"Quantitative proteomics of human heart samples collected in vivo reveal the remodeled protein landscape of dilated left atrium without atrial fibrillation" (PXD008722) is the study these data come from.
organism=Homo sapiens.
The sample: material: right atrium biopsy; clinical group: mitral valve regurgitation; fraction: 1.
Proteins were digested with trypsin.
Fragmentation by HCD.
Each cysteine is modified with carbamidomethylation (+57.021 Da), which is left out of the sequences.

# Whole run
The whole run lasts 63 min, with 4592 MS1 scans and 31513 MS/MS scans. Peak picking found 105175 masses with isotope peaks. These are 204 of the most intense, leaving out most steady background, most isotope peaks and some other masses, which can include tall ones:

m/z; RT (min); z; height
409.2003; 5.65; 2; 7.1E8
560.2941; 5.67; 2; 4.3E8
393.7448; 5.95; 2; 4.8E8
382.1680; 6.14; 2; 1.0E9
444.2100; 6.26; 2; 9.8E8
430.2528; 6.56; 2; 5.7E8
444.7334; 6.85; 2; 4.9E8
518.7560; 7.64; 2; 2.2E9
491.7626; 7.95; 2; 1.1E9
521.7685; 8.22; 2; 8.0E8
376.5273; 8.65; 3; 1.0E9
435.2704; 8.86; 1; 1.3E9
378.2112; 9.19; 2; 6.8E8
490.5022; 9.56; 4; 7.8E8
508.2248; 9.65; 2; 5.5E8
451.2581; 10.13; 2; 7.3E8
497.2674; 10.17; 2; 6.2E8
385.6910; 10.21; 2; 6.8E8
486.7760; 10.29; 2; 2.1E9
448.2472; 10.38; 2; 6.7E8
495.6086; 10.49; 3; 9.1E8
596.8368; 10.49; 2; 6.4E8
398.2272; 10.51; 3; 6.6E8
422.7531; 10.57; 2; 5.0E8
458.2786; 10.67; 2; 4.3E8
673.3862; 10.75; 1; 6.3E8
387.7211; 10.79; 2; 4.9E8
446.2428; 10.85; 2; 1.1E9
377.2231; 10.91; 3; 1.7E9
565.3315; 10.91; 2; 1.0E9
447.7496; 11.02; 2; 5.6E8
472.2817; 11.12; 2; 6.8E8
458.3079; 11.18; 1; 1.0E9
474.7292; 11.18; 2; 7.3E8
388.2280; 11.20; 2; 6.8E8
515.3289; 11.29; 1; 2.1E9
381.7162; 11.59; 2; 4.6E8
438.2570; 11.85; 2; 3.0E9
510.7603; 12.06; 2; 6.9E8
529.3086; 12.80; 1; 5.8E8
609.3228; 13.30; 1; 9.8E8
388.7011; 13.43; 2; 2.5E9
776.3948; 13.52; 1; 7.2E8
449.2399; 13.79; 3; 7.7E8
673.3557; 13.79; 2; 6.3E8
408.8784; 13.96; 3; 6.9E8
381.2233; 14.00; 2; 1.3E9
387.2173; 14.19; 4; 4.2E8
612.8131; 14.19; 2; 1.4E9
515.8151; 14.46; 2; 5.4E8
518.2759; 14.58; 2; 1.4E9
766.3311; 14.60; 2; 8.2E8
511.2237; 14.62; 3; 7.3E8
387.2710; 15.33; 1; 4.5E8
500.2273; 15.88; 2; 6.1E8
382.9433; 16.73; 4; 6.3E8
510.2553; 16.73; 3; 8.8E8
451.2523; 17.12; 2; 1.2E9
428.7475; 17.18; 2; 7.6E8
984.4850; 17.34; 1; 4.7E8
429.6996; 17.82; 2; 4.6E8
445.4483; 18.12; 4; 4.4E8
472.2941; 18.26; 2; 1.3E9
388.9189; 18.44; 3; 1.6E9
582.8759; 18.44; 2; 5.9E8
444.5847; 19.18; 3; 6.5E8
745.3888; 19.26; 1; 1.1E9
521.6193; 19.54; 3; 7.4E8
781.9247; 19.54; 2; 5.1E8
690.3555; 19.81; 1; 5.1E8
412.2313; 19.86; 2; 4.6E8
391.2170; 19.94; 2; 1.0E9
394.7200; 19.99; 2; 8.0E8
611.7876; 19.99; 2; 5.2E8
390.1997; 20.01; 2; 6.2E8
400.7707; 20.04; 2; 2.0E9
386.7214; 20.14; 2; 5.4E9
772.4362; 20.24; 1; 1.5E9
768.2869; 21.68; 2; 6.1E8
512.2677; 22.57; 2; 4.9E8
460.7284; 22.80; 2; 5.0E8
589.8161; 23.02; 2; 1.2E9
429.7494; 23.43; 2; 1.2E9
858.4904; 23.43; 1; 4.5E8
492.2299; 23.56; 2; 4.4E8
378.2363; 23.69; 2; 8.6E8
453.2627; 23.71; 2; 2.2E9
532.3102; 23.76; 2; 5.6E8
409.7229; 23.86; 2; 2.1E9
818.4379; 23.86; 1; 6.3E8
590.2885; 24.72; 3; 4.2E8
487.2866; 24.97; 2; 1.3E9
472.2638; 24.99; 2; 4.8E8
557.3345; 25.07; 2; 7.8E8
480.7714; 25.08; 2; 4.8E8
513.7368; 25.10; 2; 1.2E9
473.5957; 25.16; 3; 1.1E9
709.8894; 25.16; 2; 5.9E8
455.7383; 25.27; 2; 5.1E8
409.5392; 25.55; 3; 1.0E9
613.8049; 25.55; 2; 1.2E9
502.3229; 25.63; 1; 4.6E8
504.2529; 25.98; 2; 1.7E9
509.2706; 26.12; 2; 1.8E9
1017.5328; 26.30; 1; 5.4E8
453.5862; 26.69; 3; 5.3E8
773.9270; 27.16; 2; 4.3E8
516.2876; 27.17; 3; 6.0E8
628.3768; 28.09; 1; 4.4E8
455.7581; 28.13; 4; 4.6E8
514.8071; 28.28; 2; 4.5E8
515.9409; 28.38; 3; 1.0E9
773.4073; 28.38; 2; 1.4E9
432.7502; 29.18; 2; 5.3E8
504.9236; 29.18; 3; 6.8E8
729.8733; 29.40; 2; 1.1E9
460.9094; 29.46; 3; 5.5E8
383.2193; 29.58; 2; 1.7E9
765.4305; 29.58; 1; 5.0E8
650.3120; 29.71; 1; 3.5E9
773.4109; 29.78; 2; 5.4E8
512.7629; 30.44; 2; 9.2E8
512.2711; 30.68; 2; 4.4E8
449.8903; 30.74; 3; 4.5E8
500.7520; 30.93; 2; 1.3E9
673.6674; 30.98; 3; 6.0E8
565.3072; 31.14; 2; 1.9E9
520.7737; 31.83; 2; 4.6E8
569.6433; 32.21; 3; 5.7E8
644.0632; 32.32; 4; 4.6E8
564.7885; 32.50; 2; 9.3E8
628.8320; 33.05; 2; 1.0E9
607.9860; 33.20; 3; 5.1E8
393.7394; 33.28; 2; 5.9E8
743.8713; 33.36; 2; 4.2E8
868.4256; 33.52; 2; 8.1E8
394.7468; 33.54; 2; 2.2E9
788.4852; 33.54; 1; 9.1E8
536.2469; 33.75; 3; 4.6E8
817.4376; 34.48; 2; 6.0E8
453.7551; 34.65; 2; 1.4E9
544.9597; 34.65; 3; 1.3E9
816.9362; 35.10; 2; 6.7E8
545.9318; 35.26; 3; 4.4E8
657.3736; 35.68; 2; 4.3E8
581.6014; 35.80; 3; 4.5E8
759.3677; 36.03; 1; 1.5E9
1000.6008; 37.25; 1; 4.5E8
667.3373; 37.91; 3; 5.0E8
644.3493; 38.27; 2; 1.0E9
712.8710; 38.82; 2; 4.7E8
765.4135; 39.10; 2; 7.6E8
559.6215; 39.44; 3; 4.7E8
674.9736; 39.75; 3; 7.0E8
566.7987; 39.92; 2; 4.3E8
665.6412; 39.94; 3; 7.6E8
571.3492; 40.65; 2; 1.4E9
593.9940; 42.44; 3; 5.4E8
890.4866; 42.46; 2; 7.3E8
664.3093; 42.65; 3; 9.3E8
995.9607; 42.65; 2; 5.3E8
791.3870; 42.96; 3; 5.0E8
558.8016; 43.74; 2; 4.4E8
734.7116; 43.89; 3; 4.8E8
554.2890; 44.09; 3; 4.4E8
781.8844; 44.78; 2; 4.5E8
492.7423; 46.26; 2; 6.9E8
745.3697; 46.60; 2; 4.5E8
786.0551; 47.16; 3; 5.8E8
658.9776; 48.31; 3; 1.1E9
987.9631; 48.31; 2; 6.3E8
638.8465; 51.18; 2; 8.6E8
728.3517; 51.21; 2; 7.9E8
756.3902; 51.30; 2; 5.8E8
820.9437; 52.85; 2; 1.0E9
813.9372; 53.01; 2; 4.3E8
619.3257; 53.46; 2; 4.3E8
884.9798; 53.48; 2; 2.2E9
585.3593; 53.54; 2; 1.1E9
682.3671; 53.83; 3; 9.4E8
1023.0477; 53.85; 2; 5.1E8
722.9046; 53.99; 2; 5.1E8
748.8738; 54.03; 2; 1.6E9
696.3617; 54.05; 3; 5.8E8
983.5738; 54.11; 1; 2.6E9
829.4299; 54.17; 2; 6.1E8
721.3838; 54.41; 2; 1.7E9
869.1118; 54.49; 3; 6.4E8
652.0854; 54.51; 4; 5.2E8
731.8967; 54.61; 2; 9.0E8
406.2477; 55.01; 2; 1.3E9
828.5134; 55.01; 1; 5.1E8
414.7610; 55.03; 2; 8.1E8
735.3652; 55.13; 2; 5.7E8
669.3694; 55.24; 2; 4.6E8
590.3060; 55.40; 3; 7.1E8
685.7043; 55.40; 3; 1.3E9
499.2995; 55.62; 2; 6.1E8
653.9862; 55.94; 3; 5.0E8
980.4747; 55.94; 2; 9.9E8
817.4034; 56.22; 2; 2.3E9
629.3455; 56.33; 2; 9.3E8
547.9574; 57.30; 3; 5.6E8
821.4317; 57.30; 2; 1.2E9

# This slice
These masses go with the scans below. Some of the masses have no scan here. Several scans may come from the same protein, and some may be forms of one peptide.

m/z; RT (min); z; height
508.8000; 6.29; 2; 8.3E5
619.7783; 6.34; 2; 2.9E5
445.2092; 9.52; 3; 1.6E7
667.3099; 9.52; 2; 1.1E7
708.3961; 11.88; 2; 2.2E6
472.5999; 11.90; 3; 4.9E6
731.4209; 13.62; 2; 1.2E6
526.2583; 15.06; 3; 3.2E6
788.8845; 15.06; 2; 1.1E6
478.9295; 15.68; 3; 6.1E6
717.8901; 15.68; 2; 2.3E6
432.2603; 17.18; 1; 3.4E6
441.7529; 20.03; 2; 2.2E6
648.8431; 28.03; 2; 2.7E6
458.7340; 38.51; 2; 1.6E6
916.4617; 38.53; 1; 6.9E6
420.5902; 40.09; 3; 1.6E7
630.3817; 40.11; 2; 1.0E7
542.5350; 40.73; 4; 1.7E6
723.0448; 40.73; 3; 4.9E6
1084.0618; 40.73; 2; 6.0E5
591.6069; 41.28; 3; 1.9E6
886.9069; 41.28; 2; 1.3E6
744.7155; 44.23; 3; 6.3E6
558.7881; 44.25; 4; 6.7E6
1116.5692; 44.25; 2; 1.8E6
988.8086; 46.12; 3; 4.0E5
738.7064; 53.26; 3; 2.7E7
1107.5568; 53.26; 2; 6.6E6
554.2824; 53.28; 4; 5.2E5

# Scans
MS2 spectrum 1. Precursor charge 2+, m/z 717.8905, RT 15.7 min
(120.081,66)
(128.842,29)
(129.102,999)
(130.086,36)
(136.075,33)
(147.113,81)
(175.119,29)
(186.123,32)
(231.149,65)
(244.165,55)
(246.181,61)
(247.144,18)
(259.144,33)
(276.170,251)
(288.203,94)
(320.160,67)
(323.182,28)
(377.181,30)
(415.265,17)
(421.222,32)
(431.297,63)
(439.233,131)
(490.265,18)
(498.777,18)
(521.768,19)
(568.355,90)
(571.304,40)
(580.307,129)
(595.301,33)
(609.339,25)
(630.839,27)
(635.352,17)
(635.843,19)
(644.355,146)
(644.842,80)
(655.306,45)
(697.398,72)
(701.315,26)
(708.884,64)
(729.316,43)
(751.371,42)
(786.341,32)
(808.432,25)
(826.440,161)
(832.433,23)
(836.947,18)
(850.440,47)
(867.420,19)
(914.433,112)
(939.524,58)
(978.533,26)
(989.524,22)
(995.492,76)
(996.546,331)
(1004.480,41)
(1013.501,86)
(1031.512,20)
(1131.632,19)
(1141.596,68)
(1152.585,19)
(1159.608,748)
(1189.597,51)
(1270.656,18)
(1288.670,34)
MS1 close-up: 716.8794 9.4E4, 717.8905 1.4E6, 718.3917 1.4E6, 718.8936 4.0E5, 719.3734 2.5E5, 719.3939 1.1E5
Potential peptides:
1) FKYGIEEHGKVK - firm
Fragment assignments: immonium F at 120.08, y1-H2O at 129.10, y1-NH3 at 130.09, immonium Y at 136.08, y1 at 147.11, GK internal at 186.12, y2 at 246.18, b2-NH3 at 259.14, b2 at 276.17, HGK internal at 323.18, b3-H2O at 421.22, y4 at 431.30, b3 at 439.23, y9-NH3^2+ at 490.27, y9^2+ at 498.78, y5 at 568.36, y10-H2O^2+ at 571.30, y10^2+ at 580.31, b10^2+ at 595.30, b5 at 609.34, y11-H2O^2+ at 635.35, y11^2+ at 644.36, b11^2+ at 644.84, y6 at 697.40, precursor-H2O^2+ at 708.88, y7-H2O at 808.43, y7 at 826.44, b7 at 867.42, y8 at 939.52, y9-H2O at 978.53, y9 at 996.55, b8 at 1004.48, y10-H2O at 1141.60, y10 at 1159.61, b10 at 1189.60, b11-H2O at 1270.66, b11 at 1288.67

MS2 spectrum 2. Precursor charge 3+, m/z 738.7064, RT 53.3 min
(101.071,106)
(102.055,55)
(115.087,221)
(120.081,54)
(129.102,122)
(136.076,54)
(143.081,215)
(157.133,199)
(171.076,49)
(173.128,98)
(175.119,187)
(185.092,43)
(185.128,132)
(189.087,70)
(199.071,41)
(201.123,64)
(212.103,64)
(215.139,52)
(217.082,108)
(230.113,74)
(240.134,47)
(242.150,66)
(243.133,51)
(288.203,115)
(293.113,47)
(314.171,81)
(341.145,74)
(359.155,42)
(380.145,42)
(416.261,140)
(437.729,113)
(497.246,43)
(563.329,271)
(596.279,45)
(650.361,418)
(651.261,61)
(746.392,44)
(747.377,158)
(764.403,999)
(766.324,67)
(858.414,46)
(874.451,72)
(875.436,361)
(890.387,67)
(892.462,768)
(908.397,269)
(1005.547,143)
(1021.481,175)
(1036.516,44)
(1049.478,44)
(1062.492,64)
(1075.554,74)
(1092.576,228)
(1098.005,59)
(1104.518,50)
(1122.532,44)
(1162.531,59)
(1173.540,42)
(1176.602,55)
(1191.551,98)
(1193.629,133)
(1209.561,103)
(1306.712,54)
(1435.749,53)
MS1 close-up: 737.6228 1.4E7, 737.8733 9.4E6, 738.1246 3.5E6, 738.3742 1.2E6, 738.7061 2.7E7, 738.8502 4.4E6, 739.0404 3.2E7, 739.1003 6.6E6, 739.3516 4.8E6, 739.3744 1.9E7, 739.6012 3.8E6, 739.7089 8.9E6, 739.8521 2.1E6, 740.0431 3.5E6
Potential peptides:
1) AASEYEKEITSLQNSFQLR - firm
Fragment assignments: immonium Q at 101.07, immonium E at 102.06, a2 at 115.09, immonium F at 120.08, immonium Y at 136.08, b2 at 143.08, TS-H2O internal at 171.08, SL-CO internal at 173.13, y1 at 175.12, TS internal at 189.09, SE-H2O internal at 199.07, SL internal at 201.12, b3-H2O at 212.10, IT internal at 215.14, SE internal at 217.08, b3 at 230.11, LQ internal at 242.15, EI internal at 243.13, y2 at 288.20, EY internal at 293.11, b4-H2O at 341.15, b4 at 359.16, SEY internal at 380.15, y3 at 416.26, y7-H2O^2+ at 437.73, y4 at 563.33, b11-H2O^2+ at 596.28, y5 at 650.36, b6 at 651.26, y6-H2O at 746.39, y6-NH3 at 747.38, y6 at 764.40, y7-H2O at 874.45, y7-NH3 at 875.44, b8-H2O at 890.39, y7 at 892.46, b8 at 908.40, y8 at 1005.55, b9 at 1021.48, y17^2+ at 1036.52, y9-NH3 at 1075.55, y9 at 1092.58, b10-H2O at 1104.52, b10 at 1122.53, y10-NH3 at 1176.60, b11-H2O at 1191.55, y10 at 1193.63, b11 at 1209.56, y11 at 1306.71, y12 at 1435.75

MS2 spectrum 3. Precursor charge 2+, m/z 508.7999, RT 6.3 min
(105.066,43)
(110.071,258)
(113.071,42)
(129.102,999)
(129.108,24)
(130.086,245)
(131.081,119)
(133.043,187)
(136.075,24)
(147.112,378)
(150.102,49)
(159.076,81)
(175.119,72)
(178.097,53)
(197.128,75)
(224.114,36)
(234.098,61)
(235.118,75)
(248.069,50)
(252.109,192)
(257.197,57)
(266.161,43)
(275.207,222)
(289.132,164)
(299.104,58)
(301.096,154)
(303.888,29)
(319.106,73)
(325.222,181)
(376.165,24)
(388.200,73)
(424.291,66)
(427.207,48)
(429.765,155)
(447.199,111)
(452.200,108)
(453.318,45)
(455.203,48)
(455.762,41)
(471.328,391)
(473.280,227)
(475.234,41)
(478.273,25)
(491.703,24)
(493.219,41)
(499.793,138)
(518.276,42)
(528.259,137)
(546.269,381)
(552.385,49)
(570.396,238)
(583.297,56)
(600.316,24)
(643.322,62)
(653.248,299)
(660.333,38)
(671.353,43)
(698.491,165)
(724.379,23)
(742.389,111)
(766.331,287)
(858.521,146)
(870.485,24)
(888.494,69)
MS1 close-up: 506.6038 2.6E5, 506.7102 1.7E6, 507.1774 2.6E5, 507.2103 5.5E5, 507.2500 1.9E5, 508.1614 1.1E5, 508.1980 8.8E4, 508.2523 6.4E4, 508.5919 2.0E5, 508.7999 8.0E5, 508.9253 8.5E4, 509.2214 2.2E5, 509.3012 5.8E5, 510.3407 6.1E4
Potential peptides:
1) ASCKVPVKK - firm
Fragment assignments: y1-H2O at 129.10, y1-NH3 at 130.09, a2 at 131.08, immonium C(cam) at 133.04, y1 at 147.11, b2 at 159.08, VP internal at 197.13, SC internal at 248.07, y2-H2O at 257.20, y2 at 275.21, CK internal at 289.13, b3-H2O at 301.10, b3 at 319.11, KVP internal at 325.22, SCK internal at 376.17, CKV internal at 388.20, KVPV internal at 424.29, y7^2+ at 429.77, b4 at 447.20, y4-H2O at 453.32, y4 at 471.33, y8^2+ at 473.28, SCKV internal at 475.23, precursor-H2O^2+ at 499.79, a5 at 518.28, b5-H2O at 528.26, b5 at 546.27, y5 at 570.40, b6 at 643.32, y6 at 698.49, b7-H2O at 724.38, b7 at 742.39, y7 at 858.52, b8 at 870.49
Looks chimeric with: GGHLCSCAR (2+), giving y1 at 175.12, b3 at 252.11, y4 at 493.22, y5 at 653.25, y6 at 766.33

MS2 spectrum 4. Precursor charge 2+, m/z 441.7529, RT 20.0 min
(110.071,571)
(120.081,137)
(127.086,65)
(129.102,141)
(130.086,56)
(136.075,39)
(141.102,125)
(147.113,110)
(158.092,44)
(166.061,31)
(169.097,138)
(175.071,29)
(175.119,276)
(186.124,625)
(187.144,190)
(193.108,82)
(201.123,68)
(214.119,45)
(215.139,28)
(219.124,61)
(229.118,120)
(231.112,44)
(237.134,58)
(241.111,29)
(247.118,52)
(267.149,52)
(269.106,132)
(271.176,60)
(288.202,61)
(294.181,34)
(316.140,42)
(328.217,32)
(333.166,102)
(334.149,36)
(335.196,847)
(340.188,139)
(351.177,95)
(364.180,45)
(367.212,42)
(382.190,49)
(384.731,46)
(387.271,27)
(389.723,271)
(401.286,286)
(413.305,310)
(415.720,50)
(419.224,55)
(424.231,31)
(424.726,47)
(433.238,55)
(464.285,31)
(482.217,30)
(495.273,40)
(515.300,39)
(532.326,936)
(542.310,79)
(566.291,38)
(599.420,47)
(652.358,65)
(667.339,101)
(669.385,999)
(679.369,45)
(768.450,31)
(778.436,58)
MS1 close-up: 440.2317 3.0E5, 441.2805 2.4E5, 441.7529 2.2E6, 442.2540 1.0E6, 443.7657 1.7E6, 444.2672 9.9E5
Potential peptides:
1) NVHMLLR - firm
Fragment assignments: immonium H at 110.07, y1-NH3 at 158.09, y1 at 175.12, a2 at 186.12, b2 at 214.12, VH internal at 237.13, HM-CO internal at 241.11, HM internal at 269.11, y2-NH3 at 271.18, y2 at 288.20, b3-H2O at 333.17, b3-NH3 at 334.15, y5^2+ at 335.20, b3 at 351.18, HML internal at 382.19, y6^2+ at 384.73, y3 at 401.29, precursor-NH3^2+ at 433.24, b4 at 482.22, HMLL internal at 495.27, y4-NH3 at 515.30, y4 at 532.33, y5-NH3 at 652.36, y5 at 669.39, y6 at 768.45

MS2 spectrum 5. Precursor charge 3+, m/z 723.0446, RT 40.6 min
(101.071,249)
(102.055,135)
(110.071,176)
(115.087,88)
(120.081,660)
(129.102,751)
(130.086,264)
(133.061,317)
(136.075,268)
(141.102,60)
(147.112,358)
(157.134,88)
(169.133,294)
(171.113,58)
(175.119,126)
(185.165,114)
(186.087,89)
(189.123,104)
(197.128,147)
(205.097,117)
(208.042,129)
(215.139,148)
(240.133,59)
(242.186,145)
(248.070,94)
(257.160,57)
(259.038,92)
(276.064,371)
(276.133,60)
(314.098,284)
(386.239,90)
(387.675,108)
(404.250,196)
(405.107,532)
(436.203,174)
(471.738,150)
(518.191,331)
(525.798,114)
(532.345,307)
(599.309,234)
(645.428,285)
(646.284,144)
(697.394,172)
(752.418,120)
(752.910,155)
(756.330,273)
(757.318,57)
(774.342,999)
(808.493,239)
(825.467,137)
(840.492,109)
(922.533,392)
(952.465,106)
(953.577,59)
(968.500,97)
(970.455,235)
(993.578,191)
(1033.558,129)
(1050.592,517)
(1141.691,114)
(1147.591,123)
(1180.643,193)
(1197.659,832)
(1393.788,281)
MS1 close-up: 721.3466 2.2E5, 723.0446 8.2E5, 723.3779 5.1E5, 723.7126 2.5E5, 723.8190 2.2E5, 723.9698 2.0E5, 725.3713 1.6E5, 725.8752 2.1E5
Potential peptides:
1) DCEIKQPVFGANYIKGTVK - firm
Fragment assignments: immonium Q at 101.07, immonium E at 102.06, immonium F at 120.08, y1-H2O at 129.10, y1-NH3 at 130.09, immonium Y at 136.08, y1 at 147.11, PV-CO internal at 169.13, AN internal at 186.09, PV internal at 197.13, FG internal at 205.10, IK internal at 242.19, a2 at 248.07, KQ internal at 257.16, b2 at 276.06, FGA internal at 276.13, y4-H2O at 386.24, b6^2+ at 387.68, y4 at 404.25, b3 at 405.11, b7^2+ at 436.20, b4 at 518.19, y10^2+ at 525.80, y5 at 532.35, y6 at 645.43, b5 at 646.28, y13^2+ at 697.39, y14-H2O^2+ at 752.42, y14-NH3^2+ at 752.91, b6-H2O at 756.33, b6-NH3 at 757.32, b6 at 774.34, y7 at 808.49, y15^2+ at 825.47, y8 at 922.53, b8 at 970.46, y9 at 993.58, y10-NH3 at 1033.56, y10 at 1050.59, y11-NH3 at 1180.64, y11 at 1197.66, y13 at 1393.79

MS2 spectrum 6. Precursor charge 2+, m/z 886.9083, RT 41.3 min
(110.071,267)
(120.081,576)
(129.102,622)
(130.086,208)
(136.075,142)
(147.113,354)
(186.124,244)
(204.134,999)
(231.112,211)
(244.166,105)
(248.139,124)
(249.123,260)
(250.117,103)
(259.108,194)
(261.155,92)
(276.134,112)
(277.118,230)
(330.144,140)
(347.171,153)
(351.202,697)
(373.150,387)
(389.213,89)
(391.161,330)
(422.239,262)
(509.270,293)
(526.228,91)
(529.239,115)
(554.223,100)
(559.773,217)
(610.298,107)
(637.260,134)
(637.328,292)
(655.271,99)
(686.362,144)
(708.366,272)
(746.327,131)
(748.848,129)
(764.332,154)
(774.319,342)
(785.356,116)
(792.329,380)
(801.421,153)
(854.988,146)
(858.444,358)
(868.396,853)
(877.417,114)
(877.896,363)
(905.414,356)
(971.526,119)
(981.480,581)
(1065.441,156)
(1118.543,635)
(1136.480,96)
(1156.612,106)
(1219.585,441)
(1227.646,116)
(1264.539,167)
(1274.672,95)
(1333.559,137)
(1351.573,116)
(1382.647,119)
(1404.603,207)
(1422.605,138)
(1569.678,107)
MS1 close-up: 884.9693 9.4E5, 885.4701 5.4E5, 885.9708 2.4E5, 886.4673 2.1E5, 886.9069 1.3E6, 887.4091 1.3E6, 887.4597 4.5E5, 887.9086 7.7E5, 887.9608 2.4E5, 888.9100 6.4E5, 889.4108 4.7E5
Potential peptides:
1) Q[Deamidated]FNYTHICAGASAFGK - firm
Fragment assignments: immonium H at 110.07, immonium F at 120.08, y1-H2O at 129.10, y1-NH3 at 130.09, immonium Y at 136.08, y1 at 147.11, y2-H2O at 186.12, y2 at 204.13, a2 at 249.12, b2-H2O at 259.11, AFG internal at 276.13, b2 at 277.12, y3 at 351.20, b3-H2O at 373.15, b3 at 391.16, y4 at 422.24, y5 at 509.27, a4 at 526.23, b4 at 554.22, y11^2+ at 559.77, y12^2+ at 610.30, b5-H2O at 637.26, y7 at 637.33, b5 at 655.27, y8 at 708.37, y14^2+ at 748.85, a6 at 764.33, b6-H2O at 774.32, b6 at 792.33, y9 at 868.40, a7 at 877.42, precursor-H2O^2+ at 877.90, b7 at 905.41, y10 at 981.48, b8 at 1065.44, y11 at 1118.54, b9 at 1136.48, y12 at 1219.59, b11 at 1264.54, b12-H2O at 1333.56, b12 at 1351.57, y13 at 1382.65, b13-H2O at 1404.60, b13 at 1422.61, b14 at 1569.68

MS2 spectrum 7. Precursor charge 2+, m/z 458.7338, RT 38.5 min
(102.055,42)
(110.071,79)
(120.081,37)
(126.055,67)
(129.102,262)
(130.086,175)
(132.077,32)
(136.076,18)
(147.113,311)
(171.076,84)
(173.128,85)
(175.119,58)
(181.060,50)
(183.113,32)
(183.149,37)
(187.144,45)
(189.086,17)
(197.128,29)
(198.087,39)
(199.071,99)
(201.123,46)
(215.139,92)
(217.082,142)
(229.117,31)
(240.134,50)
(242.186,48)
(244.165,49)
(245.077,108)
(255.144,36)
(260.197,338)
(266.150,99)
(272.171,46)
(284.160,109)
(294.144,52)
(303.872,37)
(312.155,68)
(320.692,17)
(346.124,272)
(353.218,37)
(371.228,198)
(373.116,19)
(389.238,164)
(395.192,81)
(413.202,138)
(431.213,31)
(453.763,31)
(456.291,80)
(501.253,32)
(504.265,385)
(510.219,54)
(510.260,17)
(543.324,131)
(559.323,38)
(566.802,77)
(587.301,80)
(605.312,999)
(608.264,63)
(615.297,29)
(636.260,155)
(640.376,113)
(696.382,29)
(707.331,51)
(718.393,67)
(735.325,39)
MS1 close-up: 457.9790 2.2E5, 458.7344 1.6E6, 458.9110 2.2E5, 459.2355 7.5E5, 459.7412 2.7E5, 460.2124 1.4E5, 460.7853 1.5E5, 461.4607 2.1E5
Potential peptides:
1) [Gln->pyro-Glu]-QSITDELK - firm
Fragment assignments: immonium E at 102.06, y1-H2O at 129.10, y1-NH3 at 130.09, y1 at 147.11, a2 at 171.08, SI-CO internal at 173.13, b2-H2O at 181.06, SI-H2O internal at 183.11, IT-CO internal at 187.14, TD-CO internal at 189.09, IT-H2O internal at 197.13, b2 at 199.07, SI internal at 201.12, IT internal at 215.14, TD internal at 217.08, y2-H2O at 242.19, DE internal at 245.08, y2 at 260.20, a3 at 284.16, b3-H2O at 294.14, b3 at 312.16, TDE internal at 346.12, y3-H2O at 371.23, y3 at 389.24, b4-H2O at 395.19, b4 at 413.20, y4 at 504.27, b5-H2O at 510.22, y5-H2O at 587.30, y5 at 605.31, y6 at 718.39

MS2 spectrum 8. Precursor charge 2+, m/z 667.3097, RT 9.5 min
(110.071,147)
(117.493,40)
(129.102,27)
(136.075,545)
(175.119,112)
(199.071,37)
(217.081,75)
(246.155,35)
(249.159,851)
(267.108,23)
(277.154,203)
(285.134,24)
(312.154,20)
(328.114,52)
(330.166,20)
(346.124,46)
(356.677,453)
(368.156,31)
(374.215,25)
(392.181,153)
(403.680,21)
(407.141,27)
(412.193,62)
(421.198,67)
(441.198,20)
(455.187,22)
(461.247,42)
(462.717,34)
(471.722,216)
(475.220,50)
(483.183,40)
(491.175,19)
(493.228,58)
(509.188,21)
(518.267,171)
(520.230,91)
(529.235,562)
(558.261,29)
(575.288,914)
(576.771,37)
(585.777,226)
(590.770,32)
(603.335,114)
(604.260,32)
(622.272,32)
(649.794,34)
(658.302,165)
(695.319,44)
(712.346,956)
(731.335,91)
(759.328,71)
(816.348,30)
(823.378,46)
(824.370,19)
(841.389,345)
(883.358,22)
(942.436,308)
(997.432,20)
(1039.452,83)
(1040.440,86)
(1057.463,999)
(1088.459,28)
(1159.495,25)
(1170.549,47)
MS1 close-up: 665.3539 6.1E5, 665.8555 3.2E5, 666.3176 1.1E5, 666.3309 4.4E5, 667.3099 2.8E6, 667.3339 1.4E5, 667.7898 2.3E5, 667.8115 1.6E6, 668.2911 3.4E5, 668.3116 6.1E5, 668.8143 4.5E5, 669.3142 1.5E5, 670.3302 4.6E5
Potential peptides:
1) YIDTEHGGSQAR - firm
Fragment assignments: immonium H at 110.07, immonium Y at 136.08, y1 at 175.12, DT-H2O internal at 199.07, DT internal at 217.08, y2 at 246.16, a2 at 249.16, EH internal at 267.11, b2 at 277.15, IDT-H2O internal at 312.15, DTE-H2O internal at 328.11, IDT internal at 330.17, DTE internal at 346.12, y7^2+ at 356.68, TEH internal at 368.16, y3 at 374.22, b3 at 392.18, y8-H2O^2+ at 412.19, y8^2+ at 421.20, y4 at 461.25, y9-H2O^2+ at 462.72, y9^2+ at 471.72, b4-H2O at 475.22, DTEH internal at 483.18, b4 at 493.23, y5 at 518.27, y10-H2O^2+ at 520.23, y10^2+ at 529.24, y6-NH3 at 558.26, y6 at 575.29, y11-H2O^2+ at 576.77, y11^2+ at 585.78, b5-H2O at 604.26, b5 at 622.27, precursor-H2O^2+ at 658.30, y7-NH3 at 695.32, y7 at 712.35, a6 at 731.34, b6 at 759.33, b7 at 816.35, y8-H2O at 823.38, y8-NH3 at 824.37, y8 at 841.39, y9 at 942.44, y10-H2O at 1039.45, y10-NH3 at 1040.44, y10 at 1057.46, b10 at 1088.46, b11 at 1159.50, y11 at 1170.55

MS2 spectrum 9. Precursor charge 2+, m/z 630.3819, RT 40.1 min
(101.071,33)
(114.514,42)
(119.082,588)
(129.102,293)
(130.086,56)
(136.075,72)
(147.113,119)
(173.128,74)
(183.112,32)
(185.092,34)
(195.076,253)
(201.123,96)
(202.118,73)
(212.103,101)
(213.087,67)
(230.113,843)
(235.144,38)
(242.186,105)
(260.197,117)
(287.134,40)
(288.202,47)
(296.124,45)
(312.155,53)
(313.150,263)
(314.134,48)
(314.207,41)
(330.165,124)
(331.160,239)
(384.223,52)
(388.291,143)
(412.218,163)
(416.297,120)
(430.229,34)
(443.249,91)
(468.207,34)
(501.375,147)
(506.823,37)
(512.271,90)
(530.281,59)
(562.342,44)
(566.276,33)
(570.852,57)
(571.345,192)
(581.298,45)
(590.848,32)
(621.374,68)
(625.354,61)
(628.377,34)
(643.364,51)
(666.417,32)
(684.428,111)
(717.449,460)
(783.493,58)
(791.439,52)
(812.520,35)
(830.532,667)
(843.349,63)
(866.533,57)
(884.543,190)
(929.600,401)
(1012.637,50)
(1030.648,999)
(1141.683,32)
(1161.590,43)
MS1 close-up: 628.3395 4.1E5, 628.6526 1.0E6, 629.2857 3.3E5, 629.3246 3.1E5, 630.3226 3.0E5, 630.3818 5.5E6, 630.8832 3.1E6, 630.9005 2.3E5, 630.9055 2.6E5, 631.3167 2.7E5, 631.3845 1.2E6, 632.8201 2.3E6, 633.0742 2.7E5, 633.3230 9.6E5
Potential peptides:
1) TQTVLSELKLK - firm
Fragment assignments: immonium Q at 101.07, y1-H2O at 129.10, y1-NH3 at 130.09, y1 at 147.11, TV-CO internal at 173.13, TV-H2O internal at 183.11, TV internal at 201.12, a2 at 202.12, b2-H2O at 212.10, b2-NH3 at 213.09, b2 at 230.11, y2-H2O at 242.19, y2 at 260.20, LSE-H2O internal at 312.16, b3-H2O at 313.15, b3-NH3 at 314.13, TVL internal at 314.21, LSE internal at 330.17, b3 at 331.16, y3 at 388.29, b4-H2O at 412.22, b4 at 430.23, LSEL internal at 443.25, y4 at 501.38, y9-H2O^2+ at 506.82, y10-H2O^2+ at 570.85, y10-NH3^2+ at 571.35, precursor-H2O^2+ at 621.37, y6 at 717.45, y7-H2O at 812.52, y7 at 830.53, y8 at 929.60, y9-H2O at 1012.64, y9 at 1030.65, y10-NH3 at 1141.68

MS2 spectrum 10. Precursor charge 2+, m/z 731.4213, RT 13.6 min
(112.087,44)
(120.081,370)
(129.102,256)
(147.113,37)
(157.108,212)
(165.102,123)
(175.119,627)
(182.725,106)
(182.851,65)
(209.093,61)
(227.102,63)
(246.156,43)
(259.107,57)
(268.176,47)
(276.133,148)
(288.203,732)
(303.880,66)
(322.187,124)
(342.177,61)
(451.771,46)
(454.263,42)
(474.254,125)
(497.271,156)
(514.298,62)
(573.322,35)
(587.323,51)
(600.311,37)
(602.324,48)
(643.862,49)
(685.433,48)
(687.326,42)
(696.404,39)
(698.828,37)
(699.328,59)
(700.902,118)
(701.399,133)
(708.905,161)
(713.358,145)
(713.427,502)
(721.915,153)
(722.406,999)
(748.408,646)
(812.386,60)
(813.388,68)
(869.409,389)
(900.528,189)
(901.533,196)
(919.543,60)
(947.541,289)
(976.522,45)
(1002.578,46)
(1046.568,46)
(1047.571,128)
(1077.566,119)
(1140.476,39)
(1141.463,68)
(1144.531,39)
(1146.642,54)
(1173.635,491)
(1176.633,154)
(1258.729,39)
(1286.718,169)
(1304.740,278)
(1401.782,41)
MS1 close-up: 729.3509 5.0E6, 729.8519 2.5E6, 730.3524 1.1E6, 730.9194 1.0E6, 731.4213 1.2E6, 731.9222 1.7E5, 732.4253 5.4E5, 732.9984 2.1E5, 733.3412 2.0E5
Potential peptides:
1) RKVTVEPHPELR at M+1 - firm
Fragment assignments: immonium R-NH3 at 112.09, y1-H2O at 157.11, y1 at 175.12, EP-H2O internal at 209.09, EP internal at 227.10, b2-NH3 at 268.18, y2 at 288.20, y4-NH3 at 497.27, y4 at 514.30, b10^2+ at 587.32, b11^2+ at 643.86, a6 at 685.43, b6-NH3 at 696.40, b6 at 713.43, precursor-H2O^2+ at 721.92, precursor-NH3^2+ at 722.41, y6 at 748.41, a8 at 919.54, b8 at 947.54, y8 at 976.52, y9 at 1077.57, b10 at 1173.64, y10 at 1176.63, a11 at 1258.73, b11 at 1286.72, y11 at 1304.74

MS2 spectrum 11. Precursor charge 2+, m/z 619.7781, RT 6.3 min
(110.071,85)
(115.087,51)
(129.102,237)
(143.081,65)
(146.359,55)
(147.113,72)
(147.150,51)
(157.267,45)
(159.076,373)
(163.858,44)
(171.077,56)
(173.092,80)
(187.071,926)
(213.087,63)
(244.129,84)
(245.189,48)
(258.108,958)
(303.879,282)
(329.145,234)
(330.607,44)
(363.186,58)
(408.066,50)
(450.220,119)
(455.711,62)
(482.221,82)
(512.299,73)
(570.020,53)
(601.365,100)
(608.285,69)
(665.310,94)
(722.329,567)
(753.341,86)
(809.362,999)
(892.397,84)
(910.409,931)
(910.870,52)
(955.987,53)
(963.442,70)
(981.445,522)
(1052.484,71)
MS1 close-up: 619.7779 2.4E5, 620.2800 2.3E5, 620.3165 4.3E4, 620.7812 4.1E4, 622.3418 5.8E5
Potential peptides:
1) DAAATSGGSASSEK - firm
Fragment assignments: AA-CO internal at 115.09, y1-H2O at 129.10, AA internal at 143.08, y1 at 147.11, a2 at 159.08, AT internal at 173.09, b2 at 187.07, AAT internal at 244.13, b3 at 258.11, b4 at 329.15, y3 at 363.19, y4 at 450.22, y10^2+ at 455.71, y11-H2O^2+ at 482.22, y6 at 608.29, y7 at 665.31, y8 at 722.33, y9 at 809.36, y10-H2O at 892.40, y10 at 910.41, y11-H2O at 963.44, y11 at 981.45, y12 at 1052.48

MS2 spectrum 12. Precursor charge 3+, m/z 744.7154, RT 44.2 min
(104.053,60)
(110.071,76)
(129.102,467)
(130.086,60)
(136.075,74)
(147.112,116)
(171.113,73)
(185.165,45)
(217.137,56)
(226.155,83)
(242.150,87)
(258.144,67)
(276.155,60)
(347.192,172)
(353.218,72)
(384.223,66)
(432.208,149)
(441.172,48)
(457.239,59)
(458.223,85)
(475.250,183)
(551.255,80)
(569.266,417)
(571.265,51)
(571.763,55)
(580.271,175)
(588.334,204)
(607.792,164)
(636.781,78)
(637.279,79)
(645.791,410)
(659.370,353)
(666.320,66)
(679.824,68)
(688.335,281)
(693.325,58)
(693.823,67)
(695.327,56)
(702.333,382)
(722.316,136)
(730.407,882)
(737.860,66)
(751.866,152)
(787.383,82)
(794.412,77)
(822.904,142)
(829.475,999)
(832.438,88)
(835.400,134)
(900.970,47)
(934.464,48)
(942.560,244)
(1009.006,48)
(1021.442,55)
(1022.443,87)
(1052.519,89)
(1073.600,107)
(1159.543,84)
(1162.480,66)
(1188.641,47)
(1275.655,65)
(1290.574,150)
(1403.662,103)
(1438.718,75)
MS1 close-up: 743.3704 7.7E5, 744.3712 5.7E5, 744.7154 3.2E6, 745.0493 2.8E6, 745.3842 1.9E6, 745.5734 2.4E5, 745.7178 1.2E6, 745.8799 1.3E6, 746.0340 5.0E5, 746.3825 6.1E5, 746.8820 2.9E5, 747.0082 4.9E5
Potential peptides:
1) KSTDHPKYSDMIVAAIQAEK - firm
Fragment assignments: immonium M at 104.05, immonium H at 110.07, y1-H2O at 129.10, y1-NH3 at 130.09, immonium Y at 136.08, y1 at 147.11, VA internal at 171.11, PK internal at 226.16, IQ internal at 242.15, y2-H2O at 258.14, y2 at 276.16, y3 at 347.19, AAIQ internal at 384.22, b4 at 432.21, STDH internal at 441.17, y4-H2O at 457.24, y4-NH3 at 458.22, y4 at 475.25, b5-H2O at 551.26, b5 at 569.27, b10-H2O^2+ at 571.27, b10-NH3^2+ at 571.76, b10^2+ at 580.27, y5 at 588.33, b11-H2O^2+ at 636.78, b11-NH3^2+ at 637.28, b11^2+ at 645.79, y6 at 659.37, b6 at 666.32, b12-H2O^2+ at 693.33, b12-NH3^2+ at 693.82, b12^2+ at 702.33, PKYSDM internal at 722.32, y7 at 730.41, b13^2+ at 751.87, b14^2+ at 787.38, b7 at 794.41, b15^2+ at 822.90, y8 at 829.48, y15^2+ at 832.44, y16^2+ at 900.97, b17-H2O^2+ at 934.46, y9 at 942.56, y18^2+ at 1009.01, y19^2+ at 1052.52, y10 at 1073.60, b10 at 1159.54, y12 at 1275.66, b11 at 1290.57, b12 at 1403.66, y13 at 1438.72

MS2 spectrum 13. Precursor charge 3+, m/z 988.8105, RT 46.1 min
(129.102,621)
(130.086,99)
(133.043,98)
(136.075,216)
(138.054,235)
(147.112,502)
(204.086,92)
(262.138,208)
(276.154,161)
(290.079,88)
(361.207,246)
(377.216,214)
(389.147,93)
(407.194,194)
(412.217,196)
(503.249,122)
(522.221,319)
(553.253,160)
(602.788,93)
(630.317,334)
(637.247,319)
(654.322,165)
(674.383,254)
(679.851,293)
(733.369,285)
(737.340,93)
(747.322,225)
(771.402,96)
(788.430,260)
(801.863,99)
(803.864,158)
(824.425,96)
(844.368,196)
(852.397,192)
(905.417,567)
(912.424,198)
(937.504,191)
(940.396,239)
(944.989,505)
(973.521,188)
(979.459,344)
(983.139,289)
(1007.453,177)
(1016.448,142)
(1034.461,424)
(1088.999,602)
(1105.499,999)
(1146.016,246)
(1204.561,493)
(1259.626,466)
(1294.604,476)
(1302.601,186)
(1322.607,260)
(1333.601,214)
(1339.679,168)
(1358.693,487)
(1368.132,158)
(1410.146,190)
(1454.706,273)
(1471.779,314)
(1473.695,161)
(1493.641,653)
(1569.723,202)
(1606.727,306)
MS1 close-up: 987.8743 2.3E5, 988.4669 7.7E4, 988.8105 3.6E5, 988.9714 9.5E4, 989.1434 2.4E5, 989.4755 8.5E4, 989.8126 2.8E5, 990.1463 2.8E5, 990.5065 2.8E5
Potential peptides:
1) KTFPTVNPSTGEVICQ[Deamidated]VAEGDKEDVDK - firm
Fragment assignments: y1-H2O at 129.10, y1-NH3 at 130.09, immonium C(cam) at 133.04, y1 at 147.11, y2 at 262.14, CQ[Deamidated] internal at 290.08, y3 at 361.21, b3 at 377.22, CQ[Deamidated]V internal at 389.15, PTVN internal at 412.22, y10^2+ at 553.25, y11^2+ at 602.79, b12^2+ at 630.32, b6 at 674.38, b13^2+ at 679.85, y6 at 733.37, y13^2+ at 747.32, b7-NH3 at 771.40, b7 at 788.43, y14^2+ at 803.86, y8 at 905.42, y25^3+ at 912.42, precursor-NH3^3+ at 983.14, y9-H2O at 1016.45, y9 at 1034.46, y20^2+ at 1089.00, y10 at 1105.50, y21^2+ at 1146.02, y11 at 1204.56, b12 at 1259.63, y24^2+ at 1294.60, b24^2+ at 1302.60, y12 at 1333.60, b13 at 1358.69, y25^2+ at 1368.13, y26-NH3^2+ at 1410.15, b14 at 1471.78, y13 at 1493.64, y14 at 1606.73

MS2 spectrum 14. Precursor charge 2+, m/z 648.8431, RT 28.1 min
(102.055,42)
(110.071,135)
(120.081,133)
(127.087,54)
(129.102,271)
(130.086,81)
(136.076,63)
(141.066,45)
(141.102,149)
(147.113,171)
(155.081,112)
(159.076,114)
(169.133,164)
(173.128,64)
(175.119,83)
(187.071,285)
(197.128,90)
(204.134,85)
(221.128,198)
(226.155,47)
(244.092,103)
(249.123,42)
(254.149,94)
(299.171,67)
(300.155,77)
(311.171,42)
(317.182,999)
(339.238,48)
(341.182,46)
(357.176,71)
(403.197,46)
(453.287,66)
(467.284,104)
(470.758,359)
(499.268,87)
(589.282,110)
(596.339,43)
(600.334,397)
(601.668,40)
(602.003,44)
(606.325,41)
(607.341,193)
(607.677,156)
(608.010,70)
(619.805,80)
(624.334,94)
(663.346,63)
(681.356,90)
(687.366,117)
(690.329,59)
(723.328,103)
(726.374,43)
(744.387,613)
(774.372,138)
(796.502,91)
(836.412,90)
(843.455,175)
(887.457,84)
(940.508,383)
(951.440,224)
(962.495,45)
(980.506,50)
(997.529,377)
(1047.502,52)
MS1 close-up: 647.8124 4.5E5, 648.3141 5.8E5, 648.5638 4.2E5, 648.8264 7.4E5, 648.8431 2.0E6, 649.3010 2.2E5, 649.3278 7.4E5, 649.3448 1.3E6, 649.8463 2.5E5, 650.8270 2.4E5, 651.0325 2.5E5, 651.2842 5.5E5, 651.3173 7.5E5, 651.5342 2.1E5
Potential peptides:
1) GELGPVGSP[Oxidation]GLP[Oxidation]GK - fair
Fragment assignments: immonium E at 102.06, GP-CO internal at 127.09, y1-H2O at 129.10, y1-NH3 at 130.09, y1 at 147.11, GP internal at 155.08, a2 at 159.08, PV-CO internal at 169.13, b2 at 187.07, PV internal at 197.13, y2 at 204.13, GPV internal at 254.15, y3-H2O at 299.17, b3 at 300.16, GPVG internal at 311.17, y3 at 317.18, PVGS internal at 341.18, b4 at 357.18, y10^2+ at 470.76, y11^2+ at 499.27, y6 at 600.33, y7 at 687.37, y8-H2O at 726.37, y8 at 744.39, y9 at 843.46, y10 at 940.51, b11-H2O at 962.50, b11 at 980.51, y11 at 997.53

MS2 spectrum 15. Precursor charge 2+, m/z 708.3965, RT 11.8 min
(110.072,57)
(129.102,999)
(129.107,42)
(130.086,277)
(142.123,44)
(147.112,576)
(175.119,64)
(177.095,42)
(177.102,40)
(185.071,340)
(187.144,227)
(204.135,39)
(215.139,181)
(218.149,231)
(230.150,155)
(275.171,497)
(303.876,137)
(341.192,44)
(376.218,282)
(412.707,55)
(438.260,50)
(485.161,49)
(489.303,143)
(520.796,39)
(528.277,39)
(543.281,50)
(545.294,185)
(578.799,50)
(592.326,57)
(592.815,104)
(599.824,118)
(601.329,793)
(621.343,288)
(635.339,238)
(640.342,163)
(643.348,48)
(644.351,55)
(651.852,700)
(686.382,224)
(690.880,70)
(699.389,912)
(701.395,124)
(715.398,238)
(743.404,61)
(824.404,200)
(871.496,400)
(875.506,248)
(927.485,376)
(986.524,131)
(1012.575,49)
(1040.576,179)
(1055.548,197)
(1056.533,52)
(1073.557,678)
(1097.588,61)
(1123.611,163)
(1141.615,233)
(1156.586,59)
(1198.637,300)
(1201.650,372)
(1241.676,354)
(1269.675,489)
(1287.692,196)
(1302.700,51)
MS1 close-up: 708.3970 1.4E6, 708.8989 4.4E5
Potential peptides:
1) LTKSDRPELTGAK - firm
Fragment assignments: y1-H2O at 129.10, y1-NH3 at 130.09, y1 at 147.11, a2 at 187.14, b2 at 215.14, y2 at 218.15, TK internal at 230.15, y3 at 275.17, y4 at 376.22, y5 at 489.30, y10-H2O^2+ at 528.28, b5 at 545.29, y11-H2O^2+ at 592.33, y11-NH3^2+ at 592.82, b11^2+ at 599.82, y11^2+ at 601.33, b12^2+ at 635.34, y12^2+ at 651.85, precursor-H2O^2+ at 699.39, b6 at 701.40, y7 at 715.40, y8 at 871.50, b8 at 927.49, y9 at 986.52, a9 at 1012.58, b9 at 1040.58, y10-H2O at 1055.55, y10-NH3 at 1056.53, y10 at 1073.56, b10-H2O at 1123.61, b10 at 1141.62, b11 at 1198.64, y11 at 1201.65, a12 at 1241.68, b12 at 1269.68, y12 at 1302.70

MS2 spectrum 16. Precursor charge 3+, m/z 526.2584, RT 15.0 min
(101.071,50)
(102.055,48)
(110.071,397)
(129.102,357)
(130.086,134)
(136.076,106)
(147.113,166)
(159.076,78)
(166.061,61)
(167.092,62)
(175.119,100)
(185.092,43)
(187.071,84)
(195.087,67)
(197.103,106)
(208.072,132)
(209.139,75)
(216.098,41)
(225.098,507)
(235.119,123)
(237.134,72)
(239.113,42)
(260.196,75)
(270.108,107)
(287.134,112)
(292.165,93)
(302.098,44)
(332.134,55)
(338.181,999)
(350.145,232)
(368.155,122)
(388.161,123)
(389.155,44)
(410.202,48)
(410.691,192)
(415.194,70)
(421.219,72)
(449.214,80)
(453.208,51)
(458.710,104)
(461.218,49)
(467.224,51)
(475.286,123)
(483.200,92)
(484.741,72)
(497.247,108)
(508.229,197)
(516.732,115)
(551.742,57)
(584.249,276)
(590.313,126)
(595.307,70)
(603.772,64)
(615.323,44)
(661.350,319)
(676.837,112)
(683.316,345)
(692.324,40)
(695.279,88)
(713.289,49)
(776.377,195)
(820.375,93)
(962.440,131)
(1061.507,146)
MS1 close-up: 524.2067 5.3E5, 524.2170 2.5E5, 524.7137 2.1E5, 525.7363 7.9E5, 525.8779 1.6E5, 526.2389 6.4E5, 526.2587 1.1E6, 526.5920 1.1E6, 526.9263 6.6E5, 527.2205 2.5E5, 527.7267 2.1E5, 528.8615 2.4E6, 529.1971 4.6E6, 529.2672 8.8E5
Potential peptides:
1) SHYKVGEN[Deamidated]ADSQIK - firm
Fragment assignments: immonium Q at 101.07, immonium E at 102.06, immonium H at 110.07, y1-H2O at 129.10, y1-NH3 at 130.09, immonium Y at 136.08, y1 at 147.11, a2 at 197.10, b2 at 225.10, y2 at 260.20, GEN[Deamidated] internal at 302.10, b3 at 388.16, b8^2+ at 458.71, y4 at 475.29, y13^3+ at 497.25, b10^2+ at 551.74, y5 at 590.31, y11^2+ at 595.31, b5 at 615.32, y6 at 661.35, y12^2+ at 676.84, y7 at 776.38, y9 at 962.44, y10 at 1061.51

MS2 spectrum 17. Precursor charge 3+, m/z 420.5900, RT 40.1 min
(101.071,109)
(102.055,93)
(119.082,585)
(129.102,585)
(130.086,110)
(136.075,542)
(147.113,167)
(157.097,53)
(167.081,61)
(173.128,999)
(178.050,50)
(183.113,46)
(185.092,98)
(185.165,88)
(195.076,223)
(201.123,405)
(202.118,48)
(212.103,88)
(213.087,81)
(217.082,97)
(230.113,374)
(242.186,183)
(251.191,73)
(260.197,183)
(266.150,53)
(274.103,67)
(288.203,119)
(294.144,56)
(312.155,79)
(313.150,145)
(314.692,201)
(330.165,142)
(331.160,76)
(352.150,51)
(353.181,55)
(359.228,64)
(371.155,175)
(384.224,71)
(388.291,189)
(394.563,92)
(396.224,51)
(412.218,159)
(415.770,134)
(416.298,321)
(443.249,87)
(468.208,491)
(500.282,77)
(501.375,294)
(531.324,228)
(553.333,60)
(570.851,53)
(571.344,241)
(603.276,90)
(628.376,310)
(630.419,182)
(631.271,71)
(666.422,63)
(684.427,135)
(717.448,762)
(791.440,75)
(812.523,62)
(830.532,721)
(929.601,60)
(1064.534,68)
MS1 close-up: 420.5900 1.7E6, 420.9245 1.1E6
Same neutral mass as scan 9, at another charge and at about the same time. Shared peaks include scan 9's b3, y1, y2, y3, y4, y6, y7 and y8.
Potential peptides:
1) TQTVLSELKLK - firm
Fragment assignments: immonium Q at 101.07, immonium E at 102.06, y1-H2O at 129.10, y1-NH3 at 130.09, y1 at 147.11, a2 at 202.12, b2-H2O at 212.10, b2-NH3 at 213.09, b2 at 230.11, y2-H2O at 242.19, y4^2+ at 251.19, y2 at 260.20, LSE-H2O internal at 312.16, b3-H2O at 313.15, LSE internal at 330.17, b3 at 331.16, y6^2+ at 359.23, y3 at 388.29, b4-H2O at 412.22, y7^2+ at 415.77, LSEL internal at 443.25, y4 at 501.38, y10-H2O^2+ at 570.85, y10-NH3^2+ at 571.34, y5 at 630.42, y6 at 717.45, y7-H2O at 812.52, y7 at 830.53, y8 at 929.60

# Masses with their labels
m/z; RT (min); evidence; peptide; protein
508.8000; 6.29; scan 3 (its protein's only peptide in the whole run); ASCKVPVKK; APOH (rests on one peptide)
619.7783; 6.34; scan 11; DAAATSGGSASSEK; ETFA
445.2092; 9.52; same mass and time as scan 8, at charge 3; YIDTEHGGSQAR; SEC23A
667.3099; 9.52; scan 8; YIDTEHGGSQAR; SEC23A
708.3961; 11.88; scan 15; LTKSDRPELTGAK; ETFA
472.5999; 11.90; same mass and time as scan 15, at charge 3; LTKSDRPELTGAK; ETFA
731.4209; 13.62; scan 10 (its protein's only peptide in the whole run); RKVTVEPHPELR at M+1; IBA57 (rests on one peptide)
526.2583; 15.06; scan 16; SHYKVGEN[Deamidated]ADSQIK; H1-0
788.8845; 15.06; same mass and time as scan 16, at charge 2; SHYKVGEN[Deamidated]ADSQIK; H1-0
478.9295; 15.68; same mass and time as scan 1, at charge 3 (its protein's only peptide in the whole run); FKYGIEEHGKVK; GJA1 (rests on one peptide)
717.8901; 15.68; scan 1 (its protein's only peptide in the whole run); FKYGIEEHGKVK; GJA1 (rests on one peptide)
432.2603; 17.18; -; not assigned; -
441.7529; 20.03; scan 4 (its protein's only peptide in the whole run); NVHMLLR; TRAPPC10 (rests on one peptide)
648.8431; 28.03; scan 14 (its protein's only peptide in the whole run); GELGPVGSP[Oxidation]GLP[Oxidation]GK (uncertain); COL9A1, if the peptide is right (rests on one peptide)
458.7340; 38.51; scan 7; [Gln->pyro-Glu]-QSITDELK; SLMAP
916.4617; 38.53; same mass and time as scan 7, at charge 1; [Gln->pyro-Glu]-QSITDELK; SLMAP
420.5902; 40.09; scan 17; TQTVLSELKLK; SLMAP
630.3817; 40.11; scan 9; TQTVLSELKLK; SLMAP
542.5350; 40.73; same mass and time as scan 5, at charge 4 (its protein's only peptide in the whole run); DCEIKQPVFGANYIKGTVK; WBP2 (rests on one peptide)
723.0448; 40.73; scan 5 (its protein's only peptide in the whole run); DCEIKQPVFGANYIKGTVK; WBP2 (rests on one peptide)
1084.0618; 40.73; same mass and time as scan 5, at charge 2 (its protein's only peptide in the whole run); DCEIKQPVFGANYIKGTVK; WBP2 (rests on one peptide)
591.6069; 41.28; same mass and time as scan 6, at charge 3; Q[Deamidated]FNYTHICAGASAFGK; ETFA
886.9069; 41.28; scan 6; Q[Deamidated]FNYTHICAGASAFGK; ETFA
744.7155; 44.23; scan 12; KSTDHPKYSDMIVAAIQAEK; H1-0
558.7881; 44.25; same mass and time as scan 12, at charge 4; KSTDHPKYSDMIVAAIQAEK; H1-0
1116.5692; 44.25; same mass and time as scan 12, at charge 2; KSTDHPKYSDMIVAAIQAEK; H1-0
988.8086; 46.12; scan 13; KTFPTVNPSTGEVICQ[Deamidated]VAEGDKEDVDK; ALDH2
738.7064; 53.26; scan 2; AASEYEKEITSLQNSFQLR; SLMAP
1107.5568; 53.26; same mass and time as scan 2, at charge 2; AASEYEKEITSLQNSFQLR; SLMAP
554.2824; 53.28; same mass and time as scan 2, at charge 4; AASEYEKEITSLQNSFQLR; SLMAP

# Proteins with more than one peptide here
- Scans 2, 7, 9 and 17: 3 peptides of Sarcolemmal membrane-associated protein (SLMAP, Q14BN4). These scans cover residues 622-640, 757-767 and 776-783 of its 828 residues.
- Scans 6, 11 and 15: 3 peptides of Electron transfer flavoprotein subunit alpha, mitochondrial (ETFA, P13804). These scans cover residues 102-117, 174-187 and 204-216 of its 333 residues.
- Scans 12 and 16: 2 peptides of Histone H1.0 (H1-0, P07305). These scans cover residues 21-40 and 56-69 of its 194 residues.